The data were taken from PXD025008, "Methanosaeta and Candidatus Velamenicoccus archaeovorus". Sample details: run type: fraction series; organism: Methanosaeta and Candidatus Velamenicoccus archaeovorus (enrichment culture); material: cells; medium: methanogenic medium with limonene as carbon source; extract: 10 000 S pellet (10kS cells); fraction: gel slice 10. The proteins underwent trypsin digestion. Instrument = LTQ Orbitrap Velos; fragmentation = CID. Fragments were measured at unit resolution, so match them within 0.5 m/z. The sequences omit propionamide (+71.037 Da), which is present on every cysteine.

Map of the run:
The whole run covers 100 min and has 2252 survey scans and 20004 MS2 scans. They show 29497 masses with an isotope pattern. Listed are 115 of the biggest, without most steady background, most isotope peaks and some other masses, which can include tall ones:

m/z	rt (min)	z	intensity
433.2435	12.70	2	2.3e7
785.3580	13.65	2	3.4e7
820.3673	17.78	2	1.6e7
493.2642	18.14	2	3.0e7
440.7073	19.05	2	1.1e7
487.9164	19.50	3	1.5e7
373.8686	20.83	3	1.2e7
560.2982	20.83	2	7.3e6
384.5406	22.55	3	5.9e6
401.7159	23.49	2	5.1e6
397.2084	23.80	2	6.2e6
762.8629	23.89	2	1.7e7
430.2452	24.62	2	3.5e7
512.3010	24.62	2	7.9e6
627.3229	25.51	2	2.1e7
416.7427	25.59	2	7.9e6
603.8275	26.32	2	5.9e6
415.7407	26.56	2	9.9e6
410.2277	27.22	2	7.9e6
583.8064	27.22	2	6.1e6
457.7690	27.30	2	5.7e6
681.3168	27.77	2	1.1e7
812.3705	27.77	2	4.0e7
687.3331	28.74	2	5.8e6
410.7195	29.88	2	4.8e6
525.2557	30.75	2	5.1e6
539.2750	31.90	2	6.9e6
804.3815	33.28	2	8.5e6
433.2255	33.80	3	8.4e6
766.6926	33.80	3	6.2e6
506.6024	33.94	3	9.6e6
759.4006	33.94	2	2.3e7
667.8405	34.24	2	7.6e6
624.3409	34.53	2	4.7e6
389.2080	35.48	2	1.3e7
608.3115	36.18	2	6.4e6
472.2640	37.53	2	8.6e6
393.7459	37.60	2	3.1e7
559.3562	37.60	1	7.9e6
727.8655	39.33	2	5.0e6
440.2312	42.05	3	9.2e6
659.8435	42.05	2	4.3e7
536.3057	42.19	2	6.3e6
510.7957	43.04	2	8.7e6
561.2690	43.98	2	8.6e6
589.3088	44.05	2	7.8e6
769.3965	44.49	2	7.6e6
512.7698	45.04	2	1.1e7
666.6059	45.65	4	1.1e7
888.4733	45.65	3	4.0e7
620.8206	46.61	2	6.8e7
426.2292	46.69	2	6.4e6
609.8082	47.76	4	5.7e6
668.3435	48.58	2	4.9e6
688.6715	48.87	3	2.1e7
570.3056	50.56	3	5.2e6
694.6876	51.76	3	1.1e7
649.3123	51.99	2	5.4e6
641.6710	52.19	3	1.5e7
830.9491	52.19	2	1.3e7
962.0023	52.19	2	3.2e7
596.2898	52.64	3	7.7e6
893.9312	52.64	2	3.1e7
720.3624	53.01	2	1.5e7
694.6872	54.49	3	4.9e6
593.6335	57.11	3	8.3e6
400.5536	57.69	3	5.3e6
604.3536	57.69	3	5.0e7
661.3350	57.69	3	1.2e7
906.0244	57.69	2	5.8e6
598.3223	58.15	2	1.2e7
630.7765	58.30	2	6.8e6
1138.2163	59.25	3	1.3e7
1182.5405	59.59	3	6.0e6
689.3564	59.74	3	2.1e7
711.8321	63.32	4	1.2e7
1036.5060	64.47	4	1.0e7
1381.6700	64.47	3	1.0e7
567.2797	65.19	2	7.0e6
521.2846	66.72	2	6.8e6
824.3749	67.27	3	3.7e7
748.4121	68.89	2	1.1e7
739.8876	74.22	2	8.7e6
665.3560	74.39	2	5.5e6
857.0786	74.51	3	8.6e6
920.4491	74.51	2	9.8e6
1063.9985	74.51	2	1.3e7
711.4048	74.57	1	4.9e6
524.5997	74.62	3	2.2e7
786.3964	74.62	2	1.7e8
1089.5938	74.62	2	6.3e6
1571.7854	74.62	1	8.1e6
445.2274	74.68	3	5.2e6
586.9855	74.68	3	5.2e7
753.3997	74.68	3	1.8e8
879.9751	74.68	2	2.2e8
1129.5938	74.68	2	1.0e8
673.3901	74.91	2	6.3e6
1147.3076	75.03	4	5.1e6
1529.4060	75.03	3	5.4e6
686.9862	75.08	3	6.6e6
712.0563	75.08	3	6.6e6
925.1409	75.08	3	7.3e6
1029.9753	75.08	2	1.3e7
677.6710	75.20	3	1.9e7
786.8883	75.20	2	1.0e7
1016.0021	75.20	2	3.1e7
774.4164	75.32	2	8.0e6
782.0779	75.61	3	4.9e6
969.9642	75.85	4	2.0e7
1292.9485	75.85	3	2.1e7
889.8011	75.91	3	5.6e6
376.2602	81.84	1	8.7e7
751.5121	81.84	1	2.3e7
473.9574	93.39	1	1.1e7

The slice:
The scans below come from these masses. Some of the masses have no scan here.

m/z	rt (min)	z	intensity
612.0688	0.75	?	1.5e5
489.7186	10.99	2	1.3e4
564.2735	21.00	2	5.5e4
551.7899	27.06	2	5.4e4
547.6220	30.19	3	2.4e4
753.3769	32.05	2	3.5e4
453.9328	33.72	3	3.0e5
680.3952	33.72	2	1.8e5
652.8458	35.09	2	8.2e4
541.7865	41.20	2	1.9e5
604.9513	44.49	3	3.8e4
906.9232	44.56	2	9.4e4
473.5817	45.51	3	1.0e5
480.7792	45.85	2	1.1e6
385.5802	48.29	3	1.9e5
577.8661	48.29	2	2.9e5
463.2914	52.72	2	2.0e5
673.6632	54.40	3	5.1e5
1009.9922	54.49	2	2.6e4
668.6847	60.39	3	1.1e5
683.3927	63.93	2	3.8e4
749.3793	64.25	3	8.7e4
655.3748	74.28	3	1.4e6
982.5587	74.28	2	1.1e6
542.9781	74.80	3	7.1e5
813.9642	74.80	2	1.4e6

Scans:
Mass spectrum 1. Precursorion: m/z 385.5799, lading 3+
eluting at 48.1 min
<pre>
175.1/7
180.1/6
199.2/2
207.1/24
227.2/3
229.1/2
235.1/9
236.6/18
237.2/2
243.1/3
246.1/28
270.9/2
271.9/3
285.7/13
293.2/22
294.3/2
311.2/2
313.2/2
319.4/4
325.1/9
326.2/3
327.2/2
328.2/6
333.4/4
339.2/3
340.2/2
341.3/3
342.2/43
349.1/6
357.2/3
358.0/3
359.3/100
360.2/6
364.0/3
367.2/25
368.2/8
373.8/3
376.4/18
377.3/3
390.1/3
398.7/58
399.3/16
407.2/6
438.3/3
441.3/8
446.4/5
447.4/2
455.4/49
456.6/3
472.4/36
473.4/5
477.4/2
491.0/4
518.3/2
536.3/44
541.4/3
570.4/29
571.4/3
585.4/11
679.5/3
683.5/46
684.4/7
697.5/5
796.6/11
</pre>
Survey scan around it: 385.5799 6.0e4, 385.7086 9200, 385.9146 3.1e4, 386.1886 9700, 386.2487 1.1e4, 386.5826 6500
Assignment: NKVVELLLAR [99%]
Identified fragments: 175.1 y_1, 229.1 y_2-NH3, 243.1 b_2, 246.1 y_2, 285.7 b_5²⁺, 293.2 y_5²⁺, 342.2 b_3 or b_6²⁺, 359.3 y_3, 360.2 y_3 M+1, 398.7 b_7²⁺, 441.3 b_4, 455.4 b_8²⁺, 472.4 y_4, 473.4 y_4 M+1, 491.0 b_9²⁺, 570.4 b_5, 571.4 b_5 M+1, 585.4 y_5, 683.5 b_6, 684.4 b_6 M+1, 796.6 b_7

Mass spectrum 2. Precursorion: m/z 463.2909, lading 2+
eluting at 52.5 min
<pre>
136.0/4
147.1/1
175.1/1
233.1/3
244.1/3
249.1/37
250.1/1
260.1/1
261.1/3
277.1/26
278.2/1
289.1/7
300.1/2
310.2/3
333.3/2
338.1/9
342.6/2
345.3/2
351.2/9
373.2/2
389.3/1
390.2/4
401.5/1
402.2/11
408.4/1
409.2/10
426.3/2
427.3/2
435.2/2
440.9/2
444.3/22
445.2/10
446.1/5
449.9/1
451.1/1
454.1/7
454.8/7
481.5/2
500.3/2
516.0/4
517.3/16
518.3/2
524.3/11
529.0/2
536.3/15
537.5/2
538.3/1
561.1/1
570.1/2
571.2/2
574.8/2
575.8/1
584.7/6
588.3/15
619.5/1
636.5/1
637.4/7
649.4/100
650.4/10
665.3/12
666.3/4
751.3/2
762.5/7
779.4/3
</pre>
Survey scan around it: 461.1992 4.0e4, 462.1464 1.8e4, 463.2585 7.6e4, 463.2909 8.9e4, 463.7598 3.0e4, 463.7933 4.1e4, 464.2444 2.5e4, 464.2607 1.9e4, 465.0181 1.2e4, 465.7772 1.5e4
Assignment: YLIYIIK [99%]
Identified fragments: 249.1 a_2, 277.1 b_2, 390.2 b_3, 536.3 y_4, 537.5 y_4 M+1, 649.4 y_5, 650.4 y_5 M+1, 666.3 b_5, 762.5 y_6, 779.4 b_6

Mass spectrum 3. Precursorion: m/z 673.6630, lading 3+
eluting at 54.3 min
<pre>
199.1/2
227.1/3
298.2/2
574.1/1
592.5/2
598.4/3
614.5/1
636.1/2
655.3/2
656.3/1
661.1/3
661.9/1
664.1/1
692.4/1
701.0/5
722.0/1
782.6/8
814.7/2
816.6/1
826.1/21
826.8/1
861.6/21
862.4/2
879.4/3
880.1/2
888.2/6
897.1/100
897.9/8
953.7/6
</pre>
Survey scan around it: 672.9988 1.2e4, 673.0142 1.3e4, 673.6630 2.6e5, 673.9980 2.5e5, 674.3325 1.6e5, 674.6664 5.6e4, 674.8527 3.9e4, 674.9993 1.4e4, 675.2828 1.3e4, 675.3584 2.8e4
Assignment: ILAASYCNIHGLWEDSR [99%]
Identified fragments: 227.1 b_2, 598.4 y_15³⁺, 636.1 y_16³⁺, 701.0 y_11²⁺, 782.6 y_12²⁺, 826.1 y_13²⁺, 861.6 y_14²⁺, 879.4 b_15²⁺, 897.1 y_15²⁺, 953.7 y_16²⁺

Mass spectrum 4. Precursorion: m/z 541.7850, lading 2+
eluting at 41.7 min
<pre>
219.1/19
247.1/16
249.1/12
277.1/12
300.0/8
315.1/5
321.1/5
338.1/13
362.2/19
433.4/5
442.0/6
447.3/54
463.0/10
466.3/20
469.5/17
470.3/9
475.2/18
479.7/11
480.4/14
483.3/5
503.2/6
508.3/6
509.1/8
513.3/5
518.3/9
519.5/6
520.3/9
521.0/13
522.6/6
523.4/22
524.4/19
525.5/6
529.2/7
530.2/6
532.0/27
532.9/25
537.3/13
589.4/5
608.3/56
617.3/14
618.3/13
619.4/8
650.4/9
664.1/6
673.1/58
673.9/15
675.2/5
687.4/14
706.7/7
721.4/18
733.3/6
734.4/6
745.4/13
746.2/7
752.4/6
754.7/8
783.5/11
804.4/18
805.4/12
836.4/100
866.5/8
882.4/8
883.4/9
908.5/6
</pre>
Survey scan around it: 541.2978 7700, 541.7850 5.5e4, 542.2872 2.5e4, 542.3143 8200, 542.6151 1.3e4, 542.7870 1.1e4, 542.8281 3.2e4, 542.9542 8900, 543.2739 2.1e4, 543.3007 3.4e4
Assignment: FVDLAAQYR [99%]
Identified fragments: 219.1 a_2, 247.1 b_2, 321.1 y_2-NH3, 338.1 y_2, 362.2 b_3, 466.3 y_3, 475.2 b_4, 518.3 a_5, 520.3 y_4-NH3, 537.3 y_4, 608.3 y_5, 617.3 b_6, 721.4 y_6, 745.4 b_7, 746.2 b_7 M+1, 836.4 y_7, 908.5 b_8

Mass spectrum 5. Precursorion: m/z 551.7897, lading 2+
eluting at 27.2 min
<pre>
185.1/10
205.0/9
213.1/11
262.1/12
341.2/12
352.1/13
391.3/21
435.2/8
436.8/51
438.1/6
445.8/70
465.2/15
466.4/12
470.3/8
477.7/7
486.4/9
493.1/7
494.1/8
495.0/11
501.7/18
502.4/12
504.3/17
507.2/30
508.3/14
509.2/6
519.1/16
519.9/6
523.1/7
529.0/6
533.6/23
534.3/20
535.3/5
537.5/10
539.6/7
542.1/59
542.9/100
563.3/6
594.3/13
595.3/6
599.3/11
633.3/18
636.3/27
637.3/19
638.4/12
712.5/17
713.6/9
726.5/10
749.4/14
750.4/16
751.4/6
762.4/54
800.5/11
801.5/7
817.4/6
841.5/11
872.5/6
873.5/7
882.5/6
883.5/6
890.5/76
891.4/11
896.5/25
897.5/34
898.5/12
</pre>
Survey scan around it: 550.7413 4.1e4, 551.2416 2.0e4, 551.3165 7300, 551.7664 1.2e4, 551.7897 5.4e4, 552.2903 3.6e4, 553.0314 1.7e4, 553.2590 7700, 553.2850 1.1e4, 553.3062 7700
Assignment: VIQEELESR [99%]
Identified fragments: 213.1 b_2, 262.1 y_2, 341.2 b_3, 391.3 y_3, 445.8 y_7²⁺, 470.3 b_4, 486.4 y_4-H2O, 502.4 y_8²⁺, 504.3 y_4, 542.9 prec-H2O²⁺, 599.3 b_5, 633.3 y_5, 712.5 b_6, 713.6 b_6 M+1, 762.4 y_6, 841.5 b_7, 872.5 y_7-H2O, 873.5 y_7-NH3, 890.5 y_7, 891.4 y_7 M+1

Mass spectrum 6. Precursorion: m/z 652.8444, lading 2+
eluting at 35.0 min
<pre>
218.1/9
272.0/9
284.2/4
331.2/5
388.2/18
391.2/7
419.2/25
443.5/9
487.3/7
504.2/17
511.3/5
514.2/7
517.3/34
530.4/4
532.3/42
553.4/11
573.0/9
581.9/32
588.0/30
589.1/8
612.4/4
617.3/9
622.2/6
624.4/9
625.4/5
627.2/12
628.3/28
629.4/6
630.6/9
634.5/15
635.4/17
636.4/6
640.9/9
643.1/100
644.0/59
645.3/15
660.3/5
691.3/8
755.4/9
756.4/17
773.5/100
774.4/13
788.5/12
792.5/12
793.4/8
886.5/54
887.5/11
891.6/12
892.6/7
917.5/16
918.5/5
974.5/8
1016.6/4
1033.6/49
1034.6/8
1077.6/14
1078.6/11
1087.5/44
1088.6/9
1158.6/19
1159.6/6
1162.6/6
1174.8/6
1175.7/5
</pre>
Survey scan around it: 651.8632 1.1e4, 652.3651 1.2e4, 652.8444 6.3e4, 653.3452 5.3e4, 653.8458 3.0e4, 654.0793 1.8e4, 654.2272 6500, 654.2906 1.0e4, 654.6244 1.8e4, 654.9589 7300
Assignment: AAEFIQQEGIAK [99%]
Identified fragments: 218.1 y_2, 272.0 b_3, 331.2 y_3, 388.2 y_4, 391.2 a_4, 419.2 b_4, 504.2 a_5, 514.2 b_5-H2O, 517.3 y_5, 532.3 b_5, 573.0 y_10-H2O²⁺, 581.9 y_10²⁺, 617.3 y_11²⁺, 628.3 y_6-NH3, 629.4 y_6-NH3 M+1, 645.3 y_6, 660.3 b_6, 755.4 y_7-H2O, 756.4 y_7-NH3, 773.5 y_7, 774.4 y_7 M+1, 788.5 b_7, 886.5 y_8, 887.5 y_8 M+1, 917.5 b_8, 918.5 b_8 M+1, 974.5 b_9, 1016.6 y_9-NH3, 1033.6 y_9, 1034.6 y_9 M+1, 1087.5 b_10, 1088.6 b_10 M+1, 1158.6 b_11, 1159.6 b_11 M+1, 1162.6 y_10

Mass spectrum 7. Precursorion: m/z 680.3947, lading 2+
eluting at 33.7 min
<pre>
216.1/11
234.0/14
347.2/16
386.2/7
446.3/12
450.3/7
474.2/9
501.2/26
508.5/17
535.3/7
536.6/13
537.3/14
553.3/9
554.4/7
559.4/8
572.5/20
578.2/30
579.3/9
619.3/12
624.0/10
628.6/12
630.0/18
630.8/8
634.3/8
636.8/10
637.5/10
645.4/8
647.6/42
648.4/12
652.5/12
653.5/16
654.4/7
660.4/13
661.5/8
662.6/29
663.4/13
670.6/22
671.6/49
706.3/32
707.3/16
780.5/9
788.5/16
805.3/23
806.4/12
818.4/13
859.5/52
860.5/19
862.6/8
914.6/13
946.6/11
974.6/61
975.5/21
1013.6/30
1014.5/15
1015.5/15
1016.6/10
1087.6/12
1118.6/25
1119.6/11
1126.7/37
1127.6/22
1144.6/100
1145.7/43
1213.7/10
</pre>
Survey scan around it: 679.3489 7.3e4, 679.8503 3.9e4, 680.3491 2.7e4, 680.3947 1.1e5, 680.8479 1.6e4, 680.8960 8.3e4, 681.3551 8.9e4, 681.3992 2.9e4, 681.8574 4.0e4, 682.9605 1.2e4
Assignment: SKGLDAQTLVISK [99%]
Identified fragments: 216.1 b_2, 234.0 y_2, 347.2 y_3, 386.2 b_4, 446.3 y_4, 501.2 b_5, 535.3 y_10-H2O²⁺, 559.4 y_5, 660.4 y_6, 671.6 prec-H2O²⁺, 788.5 y_7, 859.5 y_8, 860.5 y_8 M+1, 914.6 b_9, 974.6 y_9, 975.5 y_9 M+1, 1013.6 b_10, 1014.5 b_10 M+1, 1087.6 y_10, 1126.7 b_11, 1144.6 y_11, 1145.7 y_11 M+1, 1213.7 b_12

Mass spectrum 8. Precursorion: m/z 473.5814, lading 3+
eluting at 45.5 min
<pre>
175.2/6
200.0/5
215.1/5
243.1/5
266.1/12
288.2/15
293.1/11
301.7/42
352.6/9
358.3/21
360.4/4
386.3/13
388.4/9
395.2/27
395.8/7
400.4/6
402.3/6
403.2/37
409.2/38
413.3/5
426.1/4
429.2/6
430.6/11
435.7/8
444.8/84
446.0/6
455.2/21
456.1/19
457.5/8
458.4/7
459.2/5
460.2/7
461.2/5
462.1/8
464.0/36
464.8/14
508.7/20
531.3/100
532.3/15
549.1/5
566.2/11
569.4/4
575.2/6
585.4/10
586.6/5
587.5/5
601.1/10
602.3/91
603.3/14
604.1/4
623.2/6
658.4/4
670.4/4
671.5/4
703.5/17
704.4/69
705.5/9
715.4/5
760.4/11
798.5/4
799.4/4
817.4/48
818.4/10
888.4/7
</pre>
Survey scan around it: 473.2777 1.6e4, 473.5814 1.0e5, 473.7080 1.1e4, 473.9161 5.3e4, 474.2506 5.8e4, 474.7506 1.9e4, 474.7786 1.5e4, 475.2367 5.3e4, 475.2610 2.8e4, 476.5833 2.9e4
Assignment: KVTMDEIAQDLR [99%]
Identified fragments: 175.2 y_1, 266.1 y_4²⁺, 288.2 y_2, 301.7 y_5²⁺, 352.6 b_6²⁺, 358.3 y_6²⁺, 386.3 y_3-NH3, 403.2 y_3, 409.2 b_7²⁺, 444.8 b_8²⁺, 508.7 b_9²⁺, 531.3 y_4, 532.3 y_4 M+1, 566.2 b_10²⁺, 575.2 b_5, 585.4 y_5-NH3, 602.3 y_5, 603.3 y_5 M+1, 704.4 b_6, 705.5 b_6 M+1, 715.4 y_6, 799.4 b_7-H2O, 817.4 b_7, 818.4 b_7 M+1, 888.4 b_8

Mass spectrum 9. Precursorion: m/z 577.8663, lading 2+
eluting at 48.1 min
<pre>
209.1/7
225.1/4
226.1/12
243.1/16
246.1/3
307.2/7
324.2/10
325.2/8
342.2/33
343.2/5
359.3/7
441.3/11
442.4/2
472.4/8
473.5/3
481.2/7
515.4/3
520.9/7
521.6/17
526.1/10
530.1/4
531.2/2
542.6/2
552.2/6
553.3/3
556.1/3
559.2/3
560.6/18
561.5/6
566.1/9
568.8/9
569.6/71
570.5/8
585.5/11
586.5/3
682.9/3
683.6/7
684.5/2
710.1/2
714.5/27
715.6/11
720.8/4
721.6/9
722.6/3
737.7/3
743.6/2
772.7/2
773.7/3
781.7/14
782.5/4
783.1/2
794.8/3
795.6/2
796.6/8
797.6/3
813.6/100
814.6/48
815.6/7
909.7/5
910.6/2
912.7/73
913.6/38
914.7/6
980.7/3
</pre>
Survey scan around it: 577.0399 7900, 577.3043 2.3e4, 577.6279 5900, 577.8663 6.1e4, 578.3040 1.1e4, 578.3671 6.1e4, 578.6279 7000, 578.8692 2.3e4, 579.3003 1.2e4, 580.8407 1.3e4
Same neutral mass as scan 1, at another charge and at about the same time. Recurring here: scan 1's b_2, b_4, b_6, y_2, y_3, y_4 and y_5.
Assignment: NKVVELLLAR [99%]
Identified fragments: 226.1 b_2-NH3, 243.1 b_2, 246.1 y_2, 324.2 b_3-H2O, 342.2 b_3, 359.3 y_3, 441.3 b_4, 442.4 b_4 M+1, 472.4 y_4, 473.5 y_4 M+1, 520.9 y_9²⁺, 568.8 prec-H2O²⁺, 585.5 y_5, 586.5 y_5 M+1, 683.6 b_6, 684.5 b_6 M+1, 714.5 y_6, 715.6 y_6 M+1, 813.6 y_7, 814.6 y_7 M+1, 909.7 b_8, 910.6 b_8 M+1, 912.7 y_8, 913.6 y_8 M+1, 980.7 b_9

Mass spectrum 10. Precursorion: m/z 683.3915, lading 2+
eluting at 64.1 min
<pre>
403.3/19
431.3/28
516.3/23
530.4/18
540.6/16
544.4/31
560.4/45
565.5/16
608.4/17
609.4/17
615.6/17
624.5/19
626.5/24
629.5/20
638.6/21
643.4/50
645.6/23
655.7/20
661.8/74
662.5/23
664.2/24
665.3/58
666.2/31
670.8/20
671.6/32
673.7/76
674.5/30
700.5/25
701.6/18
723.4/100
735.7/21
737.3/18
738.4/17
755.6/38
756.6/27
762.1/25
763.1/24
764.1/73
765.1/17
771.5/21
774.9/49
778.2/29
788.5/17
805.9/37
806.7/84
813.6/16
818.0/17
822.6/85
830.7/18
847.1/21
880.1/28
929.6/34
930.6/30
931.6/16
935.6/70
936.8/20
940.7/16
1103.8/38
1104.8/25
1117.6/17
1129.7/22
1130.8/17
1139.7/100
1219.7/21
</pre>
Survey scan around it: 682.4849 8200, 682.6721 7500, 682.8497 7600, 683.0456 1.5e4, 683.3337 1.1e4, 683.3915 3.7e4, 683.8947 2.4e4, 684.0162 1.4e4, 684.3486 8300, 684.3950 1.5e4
Assignment: IIGFLVYGDQIK [99%]
Identified fragments: 431.3 b_4, 516.3 a_5, 544.4 b_5, 560.4 y_5, 643.4 b_6, 723.4 y_6, 788.5 b_7-H2O, 822.6 y_7, 935.6 y_8, 1139.7 y_10, 1219.7 b_11

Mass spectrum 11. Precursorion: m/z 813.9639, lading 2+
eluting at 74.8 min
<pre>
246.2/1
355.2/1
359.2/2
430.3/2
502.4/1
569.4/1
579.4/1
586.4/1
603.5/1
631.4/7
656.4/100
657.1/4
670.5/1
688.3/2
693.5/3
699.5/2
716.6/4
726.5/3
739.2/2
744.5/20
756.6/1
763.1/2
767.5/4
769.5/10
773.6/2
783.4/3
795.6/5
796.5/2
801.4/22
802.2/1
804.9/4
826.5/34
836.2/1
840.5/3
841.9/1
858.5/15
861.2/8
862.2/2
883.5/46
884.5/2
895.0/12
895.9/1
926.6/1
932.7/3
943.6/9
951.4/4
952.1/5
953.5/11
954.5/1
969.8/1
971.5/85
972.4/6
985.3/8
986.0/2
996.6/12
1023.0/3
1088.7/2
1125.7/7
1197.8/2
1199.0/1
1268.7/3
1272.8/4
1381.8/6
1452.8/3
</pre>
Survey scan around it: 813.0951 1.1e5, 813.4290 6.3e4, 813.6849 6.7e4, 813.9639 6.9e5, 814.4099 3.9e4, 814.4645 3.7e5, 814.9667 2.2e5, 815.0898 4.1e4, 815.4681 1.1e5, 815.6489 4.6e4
Assignment: GAILFELGGIPEALAR [99%]
Identified fragments: 246.2 y_2, 430.3 y_4, 502.4 b_5, 631.4 b_6, 656.4 y_6, 693.5 y_13²⁺, 716.6 a_7, 726.5 b_7-H2O, 744.5 b_7, 769.5 y_7, 783.4 b_8-H2O, 801.4 b_8, 804.9 prec-H2O²⁺, 826.5 y_8, 840.5 b_9-H2O, 858.5 b_9, 883.5 y_9, 884.5 y_9 M+1, 943.6 a_10, 953.5 b_10-H2O, 954.5 b_10-H2O M+1, 971.5 b_10, 972.4 b_10 M+1, 996.6 y_10, 1125.7 y_11, 1268.7 b_13, 1272.8 y_12, 1381.8 b_14, 1452.8 b_15

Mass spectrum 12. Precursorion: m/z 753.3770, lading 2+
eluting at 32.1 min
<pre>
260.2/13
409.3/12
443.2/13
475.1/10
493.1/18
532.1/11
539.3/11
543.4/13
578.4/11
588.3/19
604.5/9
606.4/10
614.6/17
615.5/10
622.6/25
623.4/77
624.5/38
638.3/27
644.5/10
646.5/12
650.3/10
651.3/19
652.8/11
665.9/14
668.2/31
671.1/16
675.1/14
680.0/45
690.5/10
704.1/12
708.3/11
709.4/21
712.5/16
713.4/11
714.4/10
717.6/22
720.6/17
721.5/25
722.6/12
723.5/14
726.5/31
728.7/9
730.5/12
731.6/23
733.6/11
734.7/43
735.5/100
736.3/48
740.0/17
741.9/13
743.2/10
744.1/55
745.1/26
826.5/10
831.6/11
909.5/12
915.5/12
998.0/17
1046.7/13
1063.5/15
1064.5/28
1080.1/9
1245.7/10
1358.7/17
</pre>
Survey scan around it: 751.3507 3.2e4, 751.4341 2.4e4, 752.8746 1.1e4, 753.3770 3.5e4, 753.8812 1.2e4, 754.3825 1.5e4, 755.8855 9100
Assignment: not identified

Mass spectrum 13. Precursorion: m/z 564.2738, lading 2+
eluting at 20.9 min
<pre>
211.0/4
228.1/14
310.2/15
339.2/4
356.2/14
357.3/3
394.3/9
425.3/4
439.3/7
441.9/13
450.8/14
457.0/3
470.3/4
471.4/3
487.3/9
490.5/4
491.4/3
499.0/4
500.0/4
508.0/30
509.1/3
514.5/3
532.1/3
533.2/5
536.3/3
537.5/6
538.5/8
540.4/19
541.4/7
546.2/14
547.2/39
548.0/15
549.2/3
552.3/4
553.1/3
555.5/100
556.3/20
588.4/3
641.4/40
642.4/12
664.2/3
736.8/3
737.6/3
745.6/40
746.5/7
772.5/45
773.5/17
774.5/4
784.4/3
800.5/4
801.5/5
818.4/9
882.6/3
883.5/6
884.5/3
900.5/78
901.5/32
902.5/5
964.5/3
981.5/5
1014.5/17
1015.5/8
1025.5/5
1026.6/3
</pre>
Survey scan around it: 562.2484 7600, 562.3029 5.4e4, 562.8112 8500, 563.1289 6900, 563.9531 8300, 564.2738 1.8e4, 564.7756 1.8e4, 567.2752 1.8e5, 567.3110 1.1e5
Assignment: INQMTTEYK [99%]
Identified fragments: 228.1 b_2, 310.2 y_2, 339.2 b_3-NH3, 356.2 b_3, 357.3 b_3 M+1, 439.3 y_3, 441.9 y_7-H2O²⁺, 450.8 y_7²⁺, 470.3 b_4-NH3, 487.3 b_4, 508.0 y_8²⁺, 540.4 y_4, 541.4 y_4 M+1, 555.5 prec-H2O²⁺, 588.4 b_5, 641.4 y_5, 642.4 y_5 M+1, 772.5 y_6, 773.5 y_6 M+1, 800.5 b_7-H2O, 801.5 b_7-NH3, 818.4 b_7, 882.6 y_7-H2O, 883.5 y_7-NH3, 884.5 y_7-NH3 M+1, 900.5 y_7, 901.5 y_7 M+1, 964.5 b_8-NH3, 981.5 b_8, 1014.5 y_8, 1015.5 y_8 M+1

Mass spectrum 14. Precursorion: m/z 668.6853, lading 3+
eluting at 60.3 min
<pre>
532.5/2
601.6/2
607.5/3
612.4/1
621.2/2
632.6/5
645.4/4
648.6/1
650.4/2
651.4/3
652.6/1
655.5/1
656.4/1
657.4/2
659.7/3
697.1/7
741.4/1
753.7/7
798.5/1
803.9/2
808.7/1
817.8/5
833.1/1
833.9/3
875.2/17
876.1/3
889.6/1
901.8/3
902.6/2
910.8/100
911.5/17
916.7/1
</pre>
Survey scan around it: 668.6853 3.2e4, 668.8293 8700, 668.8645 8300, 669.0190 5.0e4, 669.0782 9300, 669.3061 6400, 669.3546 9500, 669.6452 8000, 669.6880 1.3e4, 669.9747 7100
Assignment: AIADQLESIRQENFELK [99%]
Identified fragments: 607.5 y_15³⁺, 632.6 y_10²⁺, 697.1 y_11²⁺, 753.7 y_12²⁺, 817.8 y_13²⁺, 875.2 y_14²⁺, 910.8 y_15²⁺

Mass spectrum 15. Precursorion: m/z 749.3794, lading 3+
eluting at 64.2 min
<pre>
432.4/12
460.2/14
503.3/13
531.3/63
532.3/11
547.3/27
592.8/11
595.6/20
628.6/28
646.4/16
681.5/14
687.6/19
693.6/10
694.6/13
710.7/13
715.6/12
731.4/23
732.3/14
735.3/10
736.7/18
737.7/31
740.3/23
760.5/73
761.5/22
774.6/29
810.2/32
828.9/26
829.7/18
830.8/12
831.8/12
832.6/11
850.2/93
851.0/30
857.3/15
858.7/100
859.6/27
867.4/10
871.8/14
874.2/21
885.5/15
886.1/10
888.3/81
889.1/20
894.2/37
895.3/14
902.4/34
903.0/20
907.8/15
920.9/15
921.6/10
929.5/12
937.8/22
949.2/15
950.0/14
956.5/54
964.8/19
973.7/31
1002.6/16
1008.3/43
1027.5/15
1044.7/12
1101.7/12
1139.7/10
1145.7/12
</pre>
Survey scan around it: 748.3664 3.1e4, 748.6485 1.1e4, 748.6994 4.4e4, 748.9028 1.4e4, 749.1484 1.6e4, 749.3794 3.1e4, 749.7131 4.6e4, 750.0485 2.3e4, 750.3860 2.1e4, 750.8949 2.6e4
Assignment: IGFAAAPMENVTANVNVDLSGR [99%]
Identified fragments: 432.4 y_4, 460.2 b_5, 531.3 b_6, 532.3 b_6 M+1, 547.3 y_5, 646.4 y_6, 694.6 b_14²⁺, 760.5 y_7, 761.5 y_7 M+1, 810.2 y_15²⁺, 858.7 y_16²⁺, 888.3 b_9, 894.2 y_17²⁺, 929.5 y_18²⁺, 973.7 y_9, 1002.6 b_10, 1008.3 b_20²⁺, 1027.5 y_10-NH3 or b_21-H2O²⁺, 1044.7 y_10, 1101.7 b_11, 1145.7 y_11

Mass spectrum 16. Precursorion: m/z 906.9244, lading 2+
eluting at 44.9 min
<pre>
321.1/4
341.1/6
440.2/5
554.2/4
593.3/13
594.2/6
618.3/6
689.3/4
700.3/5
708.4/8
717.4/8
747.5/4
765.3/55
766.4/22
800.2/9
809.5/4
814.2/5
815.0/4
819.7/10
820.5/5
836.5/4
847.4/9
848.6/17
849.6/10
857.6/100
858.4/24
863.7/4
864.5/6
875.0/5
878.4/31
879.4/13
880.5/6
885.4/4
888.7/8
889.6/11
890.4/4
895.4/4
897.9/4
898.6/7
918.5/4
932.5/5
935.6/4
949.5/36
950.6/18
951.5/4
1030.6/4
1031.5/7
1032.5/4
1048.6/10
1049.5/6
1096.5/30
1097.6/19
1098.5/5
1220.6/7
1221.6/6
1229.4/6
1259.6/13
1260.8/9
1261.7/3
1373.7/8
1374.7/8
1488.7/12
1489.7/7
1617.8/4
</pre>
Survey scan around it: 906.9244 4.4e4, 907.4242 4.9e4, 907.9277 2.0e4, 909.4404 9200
Assignment: VPQDNYFALGDNSASSK [99%]
Identified fragments: 321.1 y_3, 440.2 b_4, 554.2 b_5, 593.3 y_6, 594.2 y_6 M+1, 689.3 a_6, 700.3 b_6-NH3, 708.4 y_7, 717.4 b_6, 747.5 y_8-H2O, 765.3 y_8, 766.4 y_8 M+1, 800.2 y_15-H2O²⁺, 836.5 a_7, 847.4 b_7-NH3, 848.6 y_16-H2O²⁺, 857.6 y_16²⁺, 864.5 b_7, 878.4 y_9, 879.4 y_9 M+1, 897.9 prec-H2O²⁺, 918.5 b_8-NH3, 932.5 y_10-NH3, 935.6 b_8, 949.5 y_10, 950.6 y_10 M+1, 1030.6 b_9-H2O, 1031.5 b_9-NH3, 1032.5 b_9-NH3 M+1, 1048.6 b_9, 1049.5 b_9 M+1, 1096.5 y_11, 1097.6 y_11 M+1, 1220.6 b_11, 1221.6 b_11 M+1, 1259.6 y_12, 1260.8 y_12 M+1, 1373.7 y_13, 1374.7 y_13 M+1, 1488.7 y_14, 1489.7 y_14 M+1

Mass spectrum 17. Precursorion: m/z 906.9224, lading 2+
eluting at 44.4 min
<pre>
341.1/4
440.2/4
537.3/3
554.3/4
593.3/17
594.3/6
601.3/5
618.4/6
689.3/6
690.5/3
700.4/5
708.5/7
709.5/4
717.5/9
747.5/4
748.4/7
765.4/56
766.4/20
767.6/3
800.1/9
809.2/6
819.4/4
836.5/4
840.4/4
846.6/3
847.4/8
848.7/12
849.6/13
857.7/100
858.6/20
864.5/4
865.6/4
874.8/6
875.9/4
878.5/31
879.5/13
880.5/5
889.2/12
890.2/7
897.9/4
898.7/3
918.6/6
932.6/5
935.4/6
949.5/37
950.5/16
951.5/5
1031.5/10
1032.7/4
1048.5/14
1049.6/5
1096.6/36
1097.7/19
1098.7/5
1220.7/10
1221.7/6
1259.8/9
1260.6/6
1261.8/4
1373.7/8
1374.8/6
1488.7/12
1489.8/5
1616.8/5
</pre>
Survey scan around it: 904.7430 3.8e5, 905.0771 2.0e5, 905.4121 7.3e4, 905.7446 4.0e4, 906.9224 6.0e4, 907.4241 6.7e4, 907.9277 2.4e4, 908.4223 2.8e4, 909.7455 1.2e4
The same precursor as scan 16 and at about the same time. The peaks in common include scan 16's y_8, y_9, y_10, y_11, y_12, y_13, y_14 and y_16²⁺.
Assignment: VPQDNYFALGDNSASSK [99%]
Identified fragments: 440.2 b_4, 537.3 b_5-NH3, 554.3 b_5, 593.3 y_6, 594.3 y_6 M+1, 689.3 a_6, 700.4 b_6-NH3, 708.5 y_7, 709.5 y_7 M+1, 717.5 b_6, 747.5 y_8-H2O, 748.4 y_8-NH3, 765.4 y_8, 766.4 y_8 M+1, 800.1 y_15-H2O²⁺, 836.5 a_7, 846.6 b_7-H2O, 847.4 b_7-NH3, 848.7 y_16-H2O²⁺, 857.7 y_16²⁺, 864.5 b_7, 878.5 y_9, 879.5 y_9 M+1, 918.6 b_8-NH3, 932.6 y_10-NH3, 935.4 b_8, 949.5 y_10, 950.5 y_10 M+1, 1031.5 b_9-NH3, 1032.7 b_9-NH3 M+1, 1048.5 b_9, 1049.6 b_9 M+1, 1096.6 y_11, 1097.7 y_11 M+1, 1220.7 b_11, 1221.7 b_11 M+1, 1259.8 y_12, 1260.6 y_12 M+1, 1373.7 y_13, 1374.8 y_13 M+1, 1488.7 y_14, 1489.8 y_14 M+1, 1616.8 y_15

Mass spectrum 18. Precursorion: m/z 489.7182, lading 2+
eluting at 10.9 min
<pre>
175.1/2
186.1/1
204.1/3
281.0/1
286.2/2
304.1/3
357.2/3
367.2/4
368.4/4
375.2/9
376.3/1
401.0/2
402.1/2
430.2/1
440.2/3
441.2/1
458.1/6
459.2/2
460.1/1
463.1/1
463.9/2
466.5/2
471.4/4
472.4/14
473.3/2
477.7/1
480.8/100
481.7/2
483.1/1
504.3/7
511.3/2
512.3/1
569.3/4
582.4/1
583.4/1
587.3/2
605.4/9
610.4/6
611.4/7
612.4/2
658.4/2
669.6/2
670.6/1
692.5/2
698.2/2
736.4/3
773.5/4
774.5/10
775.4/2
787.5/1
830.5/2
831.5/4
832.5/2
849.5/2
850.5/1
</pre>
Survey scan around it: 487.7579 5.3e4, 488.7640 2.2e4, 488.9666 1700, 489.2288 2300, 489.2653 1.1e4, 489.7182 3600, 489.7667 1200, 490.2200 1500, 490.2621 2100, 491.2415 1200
Assignment: QNMTEAER [99%]
Identified fragments: 304.1 y_2, 375.2 y_3, 376.3 y_3 M+1, 458.1 b_4-NH3, 459.2 b_4-NH3 M+1, 480.8 prec-H2O²⁺, 504.3 y_4, 605.4 y_5, 736.4 y_6

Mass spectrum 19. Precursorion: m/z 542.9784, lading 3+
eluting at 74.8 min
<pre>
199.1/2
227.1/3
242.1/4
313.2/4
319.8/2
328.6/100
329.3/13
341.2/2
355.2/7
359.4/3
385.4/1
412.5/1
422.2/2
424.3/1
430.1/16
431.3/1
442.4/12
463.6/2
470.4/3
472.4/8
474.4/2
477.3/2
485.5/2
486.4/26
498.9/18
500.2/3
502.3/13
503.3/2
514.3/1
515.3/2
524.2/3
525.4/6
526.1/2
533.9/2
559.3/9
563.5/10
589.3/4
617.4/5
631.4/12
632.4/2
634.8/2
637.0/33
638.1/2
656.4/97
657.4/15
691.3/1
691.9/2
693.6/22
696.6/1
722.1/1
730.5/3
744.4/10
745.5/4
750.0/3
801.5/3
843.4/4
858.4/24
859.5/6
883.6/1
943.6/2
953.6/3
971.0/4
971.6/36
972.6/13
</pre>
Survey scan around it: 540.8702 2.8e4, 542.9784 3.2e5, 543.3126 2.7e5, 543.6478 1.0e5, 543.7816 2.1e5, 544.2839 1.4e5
Same neutral mass as scan 11, at another charge and at about the same time. Recurring here: that scan's b_5, b_6, b_7, b_8, b_9, b_10, y_6 and y_13²⁺.
Assignment: GAILFELGGIPEALAR [99%]
Identified fragments: 242.1 b_3, 328.6 y_6²⁺, 355.2 b_4, 359.4 y_3, 430.1 y_4 or b_9²⁺, 442.4 y_9²⁺, 486.4 b_10²⁺, 498.9 y_10²⁺, 502.3 b_5, 503.3 b_5 M+1, 559.3 y_5, 563.5 y_11²⁺, 631.4 b_6, 632.4 b_6 M+1, 634.8 b_13²⁺, 637.0 y_12²⁺, 656.4 y_6, 657.4 y_6 M+1, 693.6 y_13²⁺, 744.4 b_7, 745.5 b_7 M+1, 750.0 y_14²⁺, 801.5 b_8, 858.4 b_9, 859.5 b_9 M+1, 953.6 b_10-H2O, 971.6 b_10, 972.6 b_10 M+1

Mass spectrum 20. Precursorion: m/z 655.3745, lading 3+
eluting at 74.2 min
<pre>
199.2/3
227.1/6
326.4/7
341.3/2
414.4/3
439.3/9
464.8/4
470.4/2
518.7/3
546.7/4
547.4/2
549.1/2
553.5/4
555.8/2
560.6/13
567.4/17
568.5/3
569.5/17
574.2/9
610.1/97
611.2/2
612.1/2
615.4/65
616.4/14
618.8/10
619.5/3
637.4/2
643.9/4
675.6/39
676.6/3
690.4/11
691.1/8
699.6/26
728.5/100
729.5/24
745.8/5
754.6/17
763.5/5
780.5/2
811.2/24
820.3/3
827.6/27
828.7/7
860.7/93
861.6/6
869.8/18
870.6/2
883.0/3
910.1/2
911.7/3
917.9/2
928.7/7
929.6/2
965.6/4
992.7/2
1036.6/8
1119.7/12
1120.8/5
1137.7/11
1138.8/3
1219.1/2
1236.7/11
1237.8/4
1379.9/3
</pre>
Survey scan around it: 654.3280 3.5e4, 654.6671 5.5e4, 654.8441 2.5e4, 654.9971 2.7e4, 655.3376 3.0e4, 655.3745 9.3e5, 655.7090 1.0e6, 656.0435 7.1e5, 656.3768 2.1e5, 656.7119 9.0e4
Assignment: LIVIQPWDATVIPEIEK [99%]
Identified fragments: 199.2 a_2, 227.1 b_2, 326.4 b_3, 414.4 y_7²⁺, 439.3 b_4, 464.8 y_8²⁺, 560.6 b_10-H2O²⁺, 567.4 b_5, 568.5 b_5 M+1, 569.5 b_10²⁺, 610.1 b_11-H2O²⁺, 615.4 y_5, 616.4 y_5 M+1, 618.8 b_11²⁺, 675.6 b_12²⁺, 690.4 y_12-H2O²⁺, 699.6 y_12²⁺, 728.5 y_6, 729.5 y_6 M+1, 754.6 y_13-H2O²⁺, 763.5 y_13²⁺, 811.2 y_14-H2O²⁺, 827.6 y_7, 828.7 y_7 M+1, 860.7 y_15-H2O²⁺, 869.8 y_15²⁺, 911.7 y_8-NH3, 928.7 y_8, 929.6 y_8 M+1, 965.6 b_8, 1036.6 b_9, 1119.7 b_10-H2O, 1120.8 b_10-H2O M+1, 1137.7 b_10, 1138.8 b_10 M+1, 1236.7 b_11, 1237.8 b_11 M+1, 1379.9 y_12-H2O

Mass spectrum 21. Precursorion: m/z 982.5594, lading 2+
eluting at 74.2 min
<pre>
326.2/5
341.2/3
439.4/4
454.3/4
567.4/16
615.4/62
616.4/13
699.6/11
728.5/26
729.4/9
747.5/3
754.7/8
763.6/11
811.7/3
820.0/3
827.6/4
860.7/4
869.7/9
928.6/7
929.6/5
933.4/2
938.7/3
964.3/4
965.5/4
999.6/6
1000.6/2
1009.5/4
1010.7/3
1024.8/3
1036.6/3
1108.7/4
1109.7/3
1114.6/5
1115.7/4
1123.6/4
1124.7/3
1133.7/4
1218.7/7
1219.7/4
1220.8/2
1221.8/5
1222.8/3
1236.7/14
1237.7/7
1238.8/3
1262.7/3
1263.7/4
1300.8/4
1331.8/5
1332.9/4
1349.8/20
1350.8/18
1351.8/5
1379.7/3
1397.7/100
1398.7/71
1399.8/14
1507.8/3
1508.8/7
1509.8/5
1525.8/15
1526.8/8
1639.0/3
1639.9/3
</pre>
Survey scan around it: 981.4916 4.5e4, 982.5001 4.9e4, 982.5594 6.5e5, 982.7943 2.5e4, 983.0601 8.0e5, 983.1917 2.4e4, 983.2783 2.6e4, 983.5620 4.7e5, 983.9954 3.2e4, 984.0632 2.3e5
The same neutral mass as scan 20, at another charge and at about the same time. Recurring here: that scan's b_11, y_5, y_6, y_7, y_8, y_12²⁺, y_13²⁺ and y_15²⁺.
Assignment: LIVIQPWDATVIPEIEK [99%]
Identified fragments: 326.2 b_3, 439.4 b_4, 567.4 b_5, 615.4 y_5, 616.4 y_5 M+1, 699.6 y_12²⁺, 728.5 y_6, 729.4 y_6 M+1, 754.7 y_13-H2O²⁺, 763.6 y_13²⁺, 820.0 y_14²⁺, 827.6 y_7, 869.7 y_15²⁺, 928.6 y_8, 929.6 y_8 M+1, 965.5 b_8, 999.6 y_9, 1000.6 y_9 M+1, 1036.6 b_9, 1114.6 y_10, 1115.7 y_10 M+1, 1218.7 b_11-H2O, 1236.7 b_11, 1237.7 b_11 M+1, 1300.8 y_11, 1331.8 b_12-H2O, 1349.8 b_12, 1350.8 b_12 M+1, 1379.7 y_12-H2O, 1397.7 y_12, 1398.7 y_12 M+1, 1507.8 y_13-H2O, 1508.8 y_13-NH3, 1509.8 y_13-NH3 M+1, 1525.8 y_13, 1526.8 y_13 M+1, 1639.0 y_14, 1639.9 y_14 M+1

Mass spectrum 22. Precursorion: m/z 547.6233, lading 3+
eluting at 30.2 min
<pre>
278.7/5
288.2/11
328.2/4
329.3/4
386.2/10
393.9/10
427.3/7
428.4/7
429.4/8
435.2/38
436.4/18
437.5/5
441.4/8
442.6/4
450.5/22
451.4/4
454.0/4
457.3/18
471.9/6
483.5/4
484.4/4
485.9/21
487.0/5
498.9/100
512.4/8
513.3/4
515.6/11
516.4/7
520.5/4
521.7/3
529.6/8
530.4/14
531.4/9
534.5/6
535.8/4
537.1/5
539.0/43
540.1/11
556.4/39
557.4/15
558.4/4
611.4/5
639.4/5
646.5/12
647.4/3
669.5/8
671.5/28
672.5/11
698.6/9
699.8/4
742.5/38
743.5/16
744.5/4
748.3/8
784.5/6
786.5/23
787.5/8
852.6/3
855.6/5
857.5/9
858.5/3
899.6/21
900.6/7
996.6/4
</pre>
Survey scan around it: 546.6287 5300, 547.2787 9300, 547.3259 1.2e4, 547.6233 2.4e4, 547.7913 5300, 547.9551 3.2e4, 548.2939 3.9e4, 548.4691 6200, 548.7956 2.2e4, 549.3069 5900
Assignment: IEREEEIADPNVVK [99%]
Identified fragments: 278.7 y_5²⁺, 393.9 b_6²⁺, 428.4 y_8²⁺, 441.4 y_4-H2O or b_7-H2O²⁺, 450.5 b_7²⁺, 485.9 b_8²⁺, 556.4 y_5, 639.4 b_5-H2O, 671.5 y_6, 672.5 y_6 M+1, 698.6 b_12²⁺, 742.5 y_7, 743.5 y_7 M+1, 748.3 b_13²⁺, 786.5 b_6, 787.5 b_6 M+1, 855.6 y_8, 899.6 b_7, 900.6 b_7 M+1

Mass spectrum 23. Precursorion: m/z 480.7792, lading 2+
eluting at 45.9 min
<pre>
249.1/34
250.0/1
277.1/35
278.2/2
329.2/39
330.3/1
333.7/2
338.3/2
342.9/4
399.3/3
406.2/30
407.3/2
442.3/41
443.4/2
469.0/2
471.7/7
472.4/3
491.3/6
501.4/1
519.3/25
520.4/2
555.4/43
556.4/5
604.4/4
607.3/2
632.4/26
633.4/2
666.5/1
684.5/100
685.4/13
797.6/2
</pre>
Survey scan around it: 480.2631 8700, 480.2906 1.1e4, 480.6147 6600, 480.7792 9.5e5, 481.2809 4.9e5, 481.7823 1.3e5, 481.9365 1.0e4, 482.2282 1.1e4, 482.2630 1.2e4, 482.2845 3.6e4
Assignment: YLEIIPGR [99%]
Identified fragments: 249.1 a_2, 277.1 b_2, 329.2 y_3, 333.7 y_6-H2O²⁺, 342.9 y_6²⁺, 399.3 y_7²⁺, 406.2 b_3, 407.3 b_3 M+1, 442.3 y_4, 443.4 y_4 M+1, 471.7 prec-H2O²⁺, 491.3 a_4, 519.3 b_4, 520.4 b_4 M+1, 555.4 y_5, 556.4 y_5 M+1, 604.4 a_5, 632.4 b_5, 633.4 b_5 M+1, 684.5 y_6, 685.4 y_6 M+1, 797.6 y_7

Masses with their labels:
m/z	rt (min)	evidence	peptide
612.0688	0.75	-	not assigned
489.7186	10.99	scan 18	QNMTEAER
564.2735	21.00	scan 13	INQMTTEYK
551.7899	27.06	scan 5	VIQEELESR
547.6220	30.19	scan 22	IEREEEIADPNVVK
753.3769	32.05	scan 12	not assigned
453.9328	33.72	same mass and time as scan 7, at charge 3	SKGLDAQTLVISK
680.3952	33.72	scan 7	SKGLDAQTLVISK
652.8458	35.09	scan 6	AAEFIQQEGIAK
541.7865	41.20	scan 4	FVDLAAQYR
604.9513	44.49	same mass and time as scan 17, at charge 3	VPQDNYFALGDNSASSK
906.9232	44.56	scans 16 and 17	VPQDNYFALGDNSASSK
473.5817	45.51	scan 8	KVTMDEIAQDLR
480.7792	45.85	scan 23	YLEIIPGR
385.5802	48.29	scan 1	NKVVELLLAR
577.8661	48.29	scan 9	NKVVELLLAR
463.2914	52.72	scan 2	YLIYIIK
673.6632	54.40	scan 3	ILAASYCNIHGLWEDSR
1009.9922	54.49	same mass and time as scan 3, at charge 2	ILAASYCNIHGLWEDSR
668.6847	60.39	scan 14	AIADQLESIRQENFELK
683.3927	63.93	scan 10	IIGFLVYGDQIK
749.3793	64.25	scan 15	IGFAAAPMENVTANVNVDLSGR
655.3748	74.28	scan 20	LIVIQPWDATVIPEIEK
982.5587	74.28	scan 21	LIVIQPWDATVIPEIEK
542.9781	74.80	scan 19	GAILFELGGIPEALAR
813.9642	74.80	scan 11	GAILFELGGIPEALAR